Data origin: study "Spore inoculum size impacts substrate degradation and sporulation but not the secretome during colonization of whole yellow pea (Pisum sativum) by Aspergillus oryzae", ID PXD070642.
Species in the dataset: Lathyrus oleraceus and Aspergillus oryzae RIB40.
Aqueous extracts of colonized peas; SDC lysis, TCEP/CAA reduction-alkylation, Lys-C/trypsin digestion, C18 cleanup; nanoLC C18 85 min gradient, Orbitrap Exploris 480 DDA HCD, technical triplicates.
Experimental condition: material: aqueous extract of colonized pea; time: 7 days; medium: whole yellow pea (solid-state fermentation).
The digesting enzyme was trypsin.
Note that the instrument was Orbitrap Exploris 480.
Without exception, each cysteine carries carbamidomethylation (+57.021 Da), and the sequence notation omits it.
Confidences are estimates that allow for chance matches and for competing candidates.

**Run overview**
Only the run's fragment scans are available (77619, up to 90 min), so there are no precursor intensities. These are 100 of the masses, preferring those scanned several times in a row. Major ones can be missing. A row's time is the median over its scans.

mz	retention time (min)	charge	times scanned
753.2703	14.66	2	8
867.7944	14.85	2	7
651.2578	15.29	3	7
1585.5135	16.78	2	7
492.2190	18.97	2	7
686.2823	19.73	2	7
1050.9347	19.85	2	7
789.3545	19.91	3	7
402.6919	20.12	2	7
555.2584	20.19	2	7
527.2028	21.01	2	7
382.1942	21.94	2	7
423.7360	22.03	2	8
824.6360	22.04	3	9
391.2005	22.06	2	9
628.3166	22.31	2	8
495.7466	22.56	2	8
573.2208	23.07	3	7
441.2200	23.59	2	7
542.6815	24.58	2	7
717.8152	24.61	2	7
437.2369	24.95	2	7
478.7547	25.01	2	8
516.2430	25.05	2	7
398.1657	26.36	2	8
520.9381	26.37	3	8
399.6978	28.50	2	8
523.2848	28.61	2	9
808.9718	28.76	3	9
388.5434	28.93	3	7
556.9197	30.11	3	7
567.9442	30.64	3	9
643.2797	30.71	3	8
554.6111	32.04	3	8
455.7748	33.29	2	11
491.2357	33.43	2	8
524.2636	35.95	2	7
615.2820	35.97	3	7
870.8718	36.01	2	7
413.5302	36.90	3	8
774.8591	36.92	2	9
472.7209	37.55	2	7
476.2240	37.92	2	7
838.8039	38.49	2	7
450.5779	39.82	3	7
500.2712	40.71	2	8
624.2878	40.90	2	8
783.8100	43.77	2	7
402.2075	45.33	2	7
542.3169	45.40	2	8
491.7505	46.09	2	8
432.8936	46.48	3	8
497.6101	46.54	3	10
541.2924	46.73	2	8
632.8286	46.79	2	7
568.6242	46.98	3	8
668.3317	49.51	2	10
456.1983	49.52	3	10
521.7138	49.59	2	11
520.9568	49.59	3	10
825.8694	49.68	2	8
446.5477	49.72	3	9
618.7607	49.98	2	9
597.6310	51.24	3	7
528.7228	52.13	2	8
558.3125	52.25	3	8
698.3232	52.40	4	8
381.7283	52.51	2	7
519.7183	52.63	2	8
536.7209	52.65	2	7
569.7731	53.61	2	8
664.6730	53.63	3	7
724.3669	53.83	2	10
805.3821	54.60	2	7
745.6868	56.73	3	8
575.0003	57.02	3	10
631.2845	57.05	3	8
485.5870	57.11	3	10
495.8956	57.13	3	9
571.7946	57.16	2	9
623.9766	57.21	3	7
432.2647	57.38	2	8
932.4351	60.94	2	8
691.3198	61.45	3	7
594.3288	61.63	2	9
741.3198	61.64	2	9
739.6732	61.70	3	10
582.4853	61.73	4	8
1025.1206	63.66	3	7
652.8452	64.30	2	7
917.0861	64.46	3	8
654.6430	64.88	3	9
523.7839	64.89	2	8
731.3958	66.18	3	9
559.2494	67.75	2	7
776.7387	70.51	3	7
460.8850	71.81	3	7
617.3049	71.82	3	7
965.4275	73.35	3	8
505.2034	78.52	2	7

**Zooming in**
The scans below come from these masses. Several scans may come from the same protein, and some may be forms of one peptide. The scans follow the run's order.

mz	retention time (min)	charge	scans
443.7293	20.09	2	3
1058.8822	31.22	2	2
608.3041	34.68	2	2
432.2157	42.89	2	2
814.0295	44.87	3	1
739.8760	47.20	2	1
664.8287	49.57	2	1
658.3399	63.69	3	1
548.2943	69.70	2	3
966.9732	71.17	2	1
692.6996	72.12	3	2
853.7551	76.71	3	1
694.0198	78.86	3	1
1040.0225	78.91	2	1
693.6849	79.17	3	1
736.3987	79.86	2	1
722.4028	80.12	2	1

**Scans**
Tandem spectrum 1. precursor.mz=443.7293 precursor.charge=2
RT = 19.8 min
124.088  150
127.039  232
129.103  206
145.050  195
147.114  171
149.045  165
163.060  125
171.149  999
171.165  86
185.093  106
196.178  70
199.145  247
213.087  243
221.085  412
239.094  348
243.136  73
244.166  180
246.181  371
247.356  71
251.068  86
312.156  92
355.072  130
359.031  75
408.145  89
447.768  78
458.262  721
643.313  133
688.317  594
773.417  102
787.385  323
Candidates, best first:
  VVDDPDVK - 99%
Assigned peaks: y1-H2O 129.103, y1 147.114, a2 171.149, int. DP-CO 185.093, b2 199.145, int. DP 213.087, y2 246.181, int. PDV 312.156, y4 458.262, y6 688.317, y7 787.385

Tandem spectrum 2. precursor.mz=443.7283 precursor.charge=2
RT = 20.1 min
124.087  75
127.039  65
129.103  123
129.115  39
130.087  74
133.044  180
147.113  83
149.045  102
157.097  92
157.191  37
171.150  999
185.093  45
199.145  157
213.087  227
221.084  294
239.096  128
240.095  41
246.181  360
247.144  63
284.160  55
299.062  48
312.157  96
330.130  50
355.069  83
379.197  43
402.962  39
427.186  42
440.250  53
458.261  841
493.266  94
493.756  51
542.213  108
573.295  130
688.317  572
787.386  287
The same precursor as scan 1 and at about the same time. Shared peaks include that scan's b2, y1, y2, y4, y6 and y7.
Candidates, best first:
  VVDDPDVK - 99%
Assigned peaks: y1-H2O 129.103, y1-NH3 130.087, y1 147.113, a2 171.150, int. DP-CO 185.093, b2 199.145, int. DP 213.087, y2 246.181, int. PDV 312.157, int. VDD 330.130, int. VDDP 427.186, y4-H2O 440.250, y4 458.261, y5 573.295, y6 688.317, y7 787.386

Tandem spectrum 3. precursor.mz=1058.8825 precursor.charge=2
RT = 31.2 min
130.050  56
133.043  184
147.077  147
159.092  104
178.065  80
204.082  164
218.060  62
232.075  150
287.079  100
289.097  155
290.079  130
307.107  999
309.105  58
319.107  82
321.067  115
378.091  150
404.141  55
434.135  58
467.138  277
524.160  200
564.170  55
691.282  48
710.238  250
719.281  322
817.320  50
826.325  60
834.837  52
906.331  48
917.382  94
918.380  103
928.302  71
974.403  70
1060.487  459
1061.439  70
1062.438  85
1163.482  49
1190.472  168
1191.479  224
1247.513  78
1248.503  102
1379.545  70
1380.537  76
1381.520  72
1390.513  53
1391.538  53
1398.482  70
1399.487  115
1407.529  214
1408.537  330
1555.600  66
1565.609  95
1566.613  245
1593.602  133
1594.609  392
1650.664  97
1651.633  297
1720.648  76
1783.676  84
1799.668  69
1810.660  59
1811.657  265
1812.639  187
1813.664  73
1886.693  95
Candidates, best first: not identified

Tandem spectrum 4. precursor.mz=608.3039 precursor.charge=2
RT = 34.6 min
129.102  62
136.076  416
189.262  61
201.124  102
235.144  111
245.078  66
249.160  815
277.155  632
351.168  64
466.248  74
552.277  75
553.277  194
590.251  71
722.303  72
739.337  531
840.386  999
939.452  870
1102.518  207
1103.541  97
Candidates, best first:
  IYVTGESYAGR - 99%
Assigned peaks: imm(Y) 136.076, int. VT 201.124, a2 249.160, b2 277.155, y5 553.277, y7 739.337, y8 840.386, y9 939.452, y10 1102.518

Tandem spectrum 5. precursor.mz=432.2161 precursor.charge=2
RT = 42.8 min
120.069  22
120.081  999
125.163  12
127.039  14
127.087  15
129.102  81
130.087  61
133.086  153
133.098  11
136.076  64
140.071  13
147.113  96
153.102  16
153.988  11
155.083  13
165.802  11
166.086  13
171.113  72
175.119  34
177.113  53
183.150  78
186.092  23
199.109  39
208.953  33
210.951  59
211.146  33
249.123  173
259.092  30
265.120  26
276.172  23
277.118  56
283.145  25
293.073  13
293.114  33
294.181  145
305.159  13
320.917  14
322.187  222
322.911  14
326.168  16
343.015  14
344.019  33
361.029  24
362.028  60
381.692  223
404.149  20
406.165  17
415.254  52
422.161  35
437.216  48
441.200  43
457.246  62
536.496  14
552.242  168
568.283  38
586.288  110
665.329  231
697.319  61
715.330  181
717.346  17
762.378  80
Candidates, best first:
  TPLDDFR - 99%
Assigned peaks: imm(F) 120.081, a2 171.113, y1 175.119, int. PL-CO 183.150, b2 199.109, int. PL 211.146, b3-H2O 294.181, y2-NH3 305.159, y2 322.187, y6^2 381.692, y3 437.216, int. PLDD 441.200, y4 552.242, y5 665.329, y6 762.378

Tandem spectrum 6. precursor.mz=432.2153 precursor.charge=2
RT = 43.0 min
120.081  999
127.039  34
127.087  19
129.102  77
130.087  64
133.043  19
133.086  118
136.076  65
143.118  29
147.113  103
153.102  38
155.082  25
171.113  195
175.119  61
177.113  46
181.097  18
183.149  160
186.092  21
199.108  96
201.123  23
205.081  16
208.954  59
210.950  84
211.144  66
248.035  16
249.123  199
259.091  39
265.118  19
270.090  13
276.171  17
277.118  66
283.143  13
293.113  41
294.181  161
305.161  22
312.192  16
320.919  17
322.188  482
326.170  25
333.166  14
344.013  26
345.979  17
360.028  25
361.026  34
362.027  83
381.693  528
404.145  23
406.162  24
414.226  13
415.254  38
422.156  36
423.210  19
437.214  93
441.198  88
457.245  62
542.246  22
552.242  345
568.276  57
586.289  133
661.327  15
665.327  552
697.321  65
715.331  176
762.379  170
The same precursor as scan 5 and at about the same time. Shared peaks include that scan's b2, y1, y2, y3, y4, y5, y6 and y6^2.
Candidates, best first:
  TPLDDFR - 99%
Assigned peaks: imm(F) 120.081, a2 171.113, y1 175.119, b2-H2O 181.097, int. PL-CO 183.149, b2 199.108, int. PL 211.144, b3-H2O 294.181, y2-NH3 305.161, b3 312.192, y2 322.188, int. PLD 326.170, y5^2 333.166, y6^2 381.693, p-H2O^2 423.210, y3 437.214, int. PLDD 441.198, b5 542.246, y4 552.242, y5 665.327, y6 762.379

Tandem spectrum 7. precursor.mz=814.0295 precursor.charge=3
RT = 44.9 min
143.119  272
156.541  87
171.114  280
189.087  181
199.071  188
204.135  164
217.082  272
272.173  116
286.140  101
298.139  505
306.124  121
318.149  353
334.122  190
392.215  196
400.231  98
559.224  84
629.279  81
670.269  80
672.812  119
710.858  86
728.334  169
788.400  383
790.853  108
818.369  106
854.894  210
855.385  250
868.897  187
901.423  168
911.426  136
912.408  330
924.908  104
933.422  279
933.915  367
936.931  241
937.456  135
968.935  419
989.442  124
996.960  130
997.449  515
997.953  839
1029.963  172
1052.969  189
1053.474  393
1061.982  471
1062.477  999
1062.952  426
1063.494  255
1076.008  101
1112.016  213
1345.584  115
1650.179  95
Candidates, best first:
  GLM[Oxidation]WAETYQSGHM[Oxidation]QPQYQPR - 99%
Assigned peaks: a2 143.119, b2 171.114, y2 272.173, b3 318.149, y3 400.231, y11^2 672.812, y12-NH3^2 728.334, y6 788.400, y13^2 818.369, y14^2 868.897, y15-CH4SO^2 901.423, y15-NH3^2 924.908, y15^2 933.422, y16^2 968.935, y17-H2O^2 1052.969, y17-NH3^2 1053.474, y17^2 1061.982, y17^2 M+1 1062.477, y8 1063.494

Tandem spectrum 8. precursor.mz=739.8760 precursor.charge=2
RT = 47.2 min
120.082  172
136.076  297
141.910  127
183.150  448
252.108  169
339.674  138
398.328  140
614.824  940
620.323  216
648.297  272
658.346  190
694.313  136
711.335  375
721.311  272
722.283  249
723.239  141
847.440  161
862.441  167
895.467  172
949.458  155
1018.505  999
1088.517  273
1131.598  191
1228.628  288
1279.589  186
Candidates, best first:
  YSPLGNNIYNAPR - 99%
Assigned peaks: imm(Y) 136.076, y11^2 614.824, y5 620.323, y12^2 658.346, y7 847.440, y9 1018.505, y10 1131.598, y11 1228.628

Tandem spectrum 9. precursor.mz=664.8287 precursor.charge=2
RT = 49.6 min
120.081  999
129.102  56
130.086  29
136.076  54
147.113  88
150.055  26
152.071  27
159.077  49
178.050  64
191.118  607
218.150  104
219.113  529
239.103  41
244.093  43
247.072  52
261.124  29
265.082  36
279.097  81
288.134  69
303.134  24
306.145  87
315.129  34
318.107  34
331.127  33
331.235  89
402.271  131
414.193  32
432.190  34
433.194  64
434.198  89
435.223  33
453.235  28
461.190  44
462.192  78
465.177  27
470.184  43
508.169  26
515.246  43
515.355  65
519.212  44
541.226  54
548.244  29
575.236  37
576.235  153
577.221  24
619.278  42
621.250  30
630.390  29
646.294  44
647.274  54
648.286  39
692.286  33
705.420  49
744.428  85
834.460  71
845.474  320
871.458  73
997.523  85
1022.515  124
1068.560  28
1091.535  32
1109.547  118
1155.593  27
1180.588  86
Candidates, best first: no reliable match

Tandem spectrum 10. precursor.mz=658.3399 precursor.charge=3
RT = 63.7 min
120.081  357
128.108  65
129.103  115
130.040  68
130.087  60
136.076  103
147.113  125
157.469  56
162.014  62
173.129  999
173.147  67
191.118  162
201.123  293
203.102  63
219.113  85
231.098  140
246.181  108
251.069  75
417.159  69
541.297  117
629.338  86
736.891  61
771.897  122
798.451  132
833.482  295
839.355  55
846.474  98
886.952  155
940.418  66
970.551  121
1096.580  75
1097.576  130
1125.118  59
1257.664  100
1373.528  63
Candidates, best first:
  TVTEADVTWHPEFTIVK - 90%
Assigned peaks: imm(F) 120.081, y1-H2O 129.103, y1-NH3 130.087, y1 147.113, a2 173.129, b2 201.123, int. TE-CO 203.102, int. TE 231.098, y2 246.181, y10^2 629.338, y13^2 771.897, y7 833.482, y15^2 886.952, y8 970.551, y10 1257.664

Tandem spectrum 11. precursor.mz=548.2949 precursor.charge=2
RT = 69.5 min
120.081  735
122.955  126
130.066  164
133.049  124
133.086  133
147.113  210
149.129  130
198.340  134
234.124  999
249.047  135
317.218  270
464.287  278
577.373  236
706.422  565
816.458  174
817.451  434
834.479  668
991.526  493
Candidates, best first:
  NFQELFGIK - 99%
Assigned peaks: imm(F) 120.081, y1 147.113, a2 234.124, y3 317.218, y4 464.287, y5 577.373, y6 706.422, y7-H2O 816.458, y7-NH3 817.451, y7 834.479

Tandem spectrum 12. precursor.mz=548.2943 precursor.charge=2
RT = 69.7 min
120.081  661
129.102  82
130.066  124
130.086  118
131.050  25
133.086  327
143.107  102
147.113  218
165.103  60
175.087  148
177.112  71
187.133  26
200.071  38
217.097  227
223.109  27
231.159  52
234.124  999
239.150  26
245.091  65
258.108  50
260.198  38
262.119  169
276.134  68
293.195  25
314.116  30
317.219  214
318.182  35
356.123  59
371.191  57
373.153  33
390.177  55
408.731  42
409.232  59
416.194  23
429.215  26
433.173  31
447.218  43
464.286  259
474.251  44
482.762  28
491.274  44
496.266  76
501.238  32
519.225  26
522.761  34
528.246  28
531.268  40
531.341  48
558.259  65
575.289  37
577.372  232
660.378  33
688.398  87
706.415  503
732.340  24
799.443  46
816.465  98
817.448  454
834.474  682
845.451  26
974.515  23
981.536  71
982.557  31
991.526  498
The same precursor as scan 11 and at about the same time. The peaks in common include that scan's y1, y3, y4, y5, y6 and y7.
Candidates, best first:
  NFQELFGIK - 99%
Assigned peaks: imm(F) 120.081, y1-H2O 129.102, y1-NH3 130.086, y1 147.113, a2 234.124, b2-NH3 245.091, int. QE 258.108, y2 260.198, b2 262.119, int. FQ 276.134, y3 317.219, int. LFG 318.182, int. QEL 371.191, b3-NH3 373.153, b3 390.177, y7-H2O^2 408.731, y4 464.286, y8-NH3^2 482.762, y8^2 491.274, b4 519.225, y5 577.372, y6-H2O 688.398, y6 706.415, y7-H2O 816.465, y7-NH3 817.448, y7 834.474, y8 981.536

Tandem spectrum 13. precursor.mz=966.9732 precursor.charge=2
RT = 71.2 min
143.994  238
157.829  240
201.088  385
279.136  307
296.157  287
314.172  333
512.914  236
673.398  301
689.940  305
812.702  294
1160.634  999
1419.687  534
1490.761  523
Candidates, best first:
  EALEAGDSPFGSVLVDAAGK - 90%
Assigned peaks: b2 201.088, b3-H2O 296.157, b3 314.172, y7 673.398, y12 1160.634, y16 1490.761

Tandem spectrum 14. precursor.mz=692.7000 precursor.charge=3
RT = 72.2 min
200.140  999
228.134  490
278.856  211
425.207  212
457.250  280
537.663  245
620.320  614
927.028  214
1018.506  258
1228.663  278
Candidates, best first:
  NILSVAYSPLGNNIYNAPR - 90%
Assigned peaks: a2 200.140, b2 228.134, y4 457.250, y5 620.320, y9 1018.506, y11 1228.663

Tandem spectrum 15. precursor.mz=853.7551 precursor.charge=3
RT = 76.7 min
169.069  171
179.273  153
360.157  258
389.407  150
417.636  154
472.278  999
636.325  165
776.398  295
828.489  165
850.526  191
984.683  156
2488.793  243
Candidates, best first:
  VDHLPDVPFDVGEM[Oxidation]YSGLVPIDK isolated at M+1 - 60%
Assigned peaks: int. PFD 360.157, y4 472.278, b7 776.398, y8 828.489

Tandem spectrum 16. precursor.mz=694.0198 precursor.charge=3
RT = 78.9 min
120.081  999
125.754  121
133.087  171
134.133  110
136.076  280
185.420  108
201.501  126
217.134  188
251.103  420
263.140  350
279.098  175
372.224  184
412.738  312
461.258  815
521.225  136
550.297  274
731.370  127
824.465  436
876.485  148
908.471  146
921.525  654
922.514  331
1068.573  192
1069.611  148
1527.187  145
Candidates, best first:
  DYLDEYLVFPPAGVQPQK isolated at M+1 - 90%
Assigned peaks: imm(F) 120.081, imm(Y) 136.076, a2 251.103, b2 279.098, y3 372.224, y8^2 412.738, y9^2 461.258, int. YLDE 521.225, int. PPAGVQ 550.297, y8 824.465, y9 921.525, y10 1068.573

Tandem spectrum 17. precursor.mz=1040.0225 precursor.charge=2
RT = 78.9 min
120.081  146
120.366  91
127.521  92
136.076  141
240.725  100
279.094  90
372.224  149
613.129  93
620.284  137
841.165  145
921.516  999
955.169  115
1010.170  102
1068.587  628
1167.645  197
Candidates, best first:
  DYLDEYLVFPPAGVQPQK - 90%
Assigned peaks: imm(F) 120.081, imm(Y) 136.076, b2 279.094, y3 372.224, y9 921.516, y10 1068.587, y11 1167.645

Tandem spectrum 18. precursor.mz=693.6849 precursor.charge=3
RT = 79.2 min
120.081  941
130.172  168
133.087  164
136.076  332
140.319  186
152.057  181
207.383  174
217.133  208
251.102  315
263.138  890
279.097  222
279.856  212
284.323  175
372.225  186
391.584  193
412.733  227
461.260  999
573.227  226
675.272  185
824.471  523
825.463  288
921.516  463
The same neutral mass as scan 17, in a different charge state and at about the same time. Recurring here: scan 17's b2, y3 and y9.
Candidates, best first:
  DYLDEYLVFPPAGVQPQK - 60%
Assigned peaks: imm(F) 120.081, imm(Y) 136.076, a2 251.102, b2 279.097, y3 372.225, y8^2 412.733, y9^2 461.260, y8 824.471, y9 921.516

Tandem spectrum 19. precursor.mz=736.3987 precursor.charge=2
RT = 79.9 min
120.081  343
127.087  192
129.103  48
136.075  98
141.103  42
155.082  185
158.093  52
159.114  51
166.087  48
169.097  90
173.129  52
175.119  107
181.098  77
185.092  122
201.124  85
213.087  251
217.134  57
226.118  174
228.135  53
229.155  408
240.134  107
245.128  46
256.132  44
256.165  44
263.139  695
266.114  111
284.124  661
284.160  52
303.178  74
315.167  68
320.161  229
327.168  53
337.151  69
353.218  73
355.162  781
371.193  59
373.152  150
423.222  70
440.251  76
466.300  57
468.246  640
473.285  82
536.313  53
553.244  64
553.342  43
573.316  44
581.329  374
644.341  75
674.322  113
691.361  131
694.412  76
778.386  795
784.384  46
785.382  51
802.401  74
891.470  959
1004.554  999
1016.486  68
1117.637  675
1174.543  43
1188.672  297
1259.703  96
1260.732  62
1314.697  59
Candidates, best first:
  DPAALLISW[Dioxidation]AVQR - 90%
Assigned peaks: int. PA-CO 141.103, y1-NH3 158.093, int. PA 169.097, int. IS-CO 173.129, y1 175.119, a2 185.092, int. IS 201.124, b2 213.087, int. VQ 228.135, int. PAA 240.134, a3 256.132, int. AAL 256.165, b3-H2O 266.114, b3 284.124, y2 303.178, a4 327.168, b4-H2O 337.151, int. PAAL 353.218, b4 355.162, a5 440.251, int. PAALL 466.300, b5 468.246, y4 473.285, b6 581.329, y5-NH3 674.322, b7 694.412, y6 778.386, y7 891.470, y8 1004.554, y9 1117.637, y10 1188.672, y11 1259.703

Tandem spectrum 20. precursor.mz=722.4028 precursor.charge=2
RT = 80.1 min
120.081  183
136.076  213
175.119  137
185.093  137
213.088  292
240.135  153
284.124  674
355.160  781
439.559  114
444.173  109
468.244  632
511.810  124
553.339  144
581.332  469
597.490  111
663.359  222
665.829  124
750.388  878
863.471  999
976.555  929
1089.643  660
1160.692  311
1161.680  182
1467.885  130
Relative to scan 19, the neutral mass is about 27.99 Da lighter. The peaks in common include scan 19's b2, b3, b4, b5, b6 and y1. Shifted by that mass: that scan's y6 to 750.388, y7 to 863.471, y8 to 976.555, y9 to 1089.643, y10 to 1160.692.
Candidates, best first:
  DPAALLISW[Trp->Kynurenin]AVQR - 85%
Assigned peaks: y1 175.119, a2 185.093, b2 213.088, int. PAA 240.135, b3 284.124, b4 355.160, b5 468.244, b6 581.332, y5 663.359, y6 750.388, y7 863.471, y8 976.555, y9 1089.643, y10 1160.692

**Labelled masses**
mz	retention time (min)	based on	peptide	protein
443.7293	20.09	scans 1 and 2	VVDDPDVK	D-xylose reductase [NAD(P)H] (Q2UGR1)
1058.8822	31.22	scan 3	unknown	-
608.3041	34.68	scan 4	IYVTGESYAGR	Carboxypeptidase (Q2TWJ3)
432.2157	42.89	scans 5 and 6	TPLDDFR	Carboxypeptidase (Q2TWJ3)
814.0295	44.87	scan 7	GLM[Oxidation]WAETYQSGHM[Oxidation]QPQYQPR	Carboxypeptidase (Q2TWJ3)
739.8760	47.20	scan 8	YSPLGNNIYNAPR	D-xylose reductase [NAD(P)H] (Q2UGR1)
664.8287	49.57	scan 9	unknown	-
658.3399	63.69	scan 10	TVTEADVTWHPEFTIVK	DNA, SC023 (Q2UIG1)
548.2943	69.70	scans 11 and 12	NFQELFGIK	Carboxypeptidase (Q2TWJ3)
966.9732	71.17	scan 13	EALEAGDSPFGSVLVDAAGK	DNA, SC023 (Q2UIG1)
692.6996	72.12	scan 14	NILSVAYSPLGNNIYNAPR	D-xylose reductase [NAD(P)H] (Q2UGR1)
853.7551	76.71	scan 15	VDHLPDVPFDVGEM[Oxidation]YSGLVPIDK isolated at M+1 (uncertain)	Carboxypeptidase (Q2TWJ3), if the peptide is right
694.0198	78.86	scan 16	DYLDEYLVFPPAGVQPQK isolated at M+1	Carboxypeptidase (Q2TWJ3)
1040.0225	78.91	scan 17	DYLDEYLVFPPAGVQPQK	Carboxypeptidase (Q2TWJ3)
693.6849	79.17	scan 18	DYLDEYLVFPPAGVQPQK (uncertain)	Carboxypeptidase (Q2TWJ3), if the peptide is right
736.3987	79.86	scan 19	DPAALLISW[Dioxidation]AVQR	D-xylose reductase [NAD(P)H] (Q2UGR1)
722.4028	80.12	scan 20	DPAALLISW[Trp->Kynurenin]AVQR	D-xylose reductase [NAD(P)H] (Q2UGR1)

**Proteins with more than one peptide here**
- Scans 1, 2, 8, 14, 19 and 20: 4 peptides of D-xylose reductase [NAD(P)H] (AO090023000749, Q2UGR1). These scans cover residues 202-228 and 237-249 of its 323 residues.
- Scans 4, 5, 6, 7, 11, 12, 16 and 17: 5 peptides of Carboxypeptidase (AO090010000534, Q2TWJ3). These scans cover residues 53-59, 193-201, 205-215, 289-306 and 498-517 of its 533 residues. Scans 15 and 18 may belong here too.
- Scans 10 and 13: 2 peptides of DNA, SC023 (AO090023000068, Q2UIG1). These scans cover residues 19-38 and 47-63 of its 162 residues.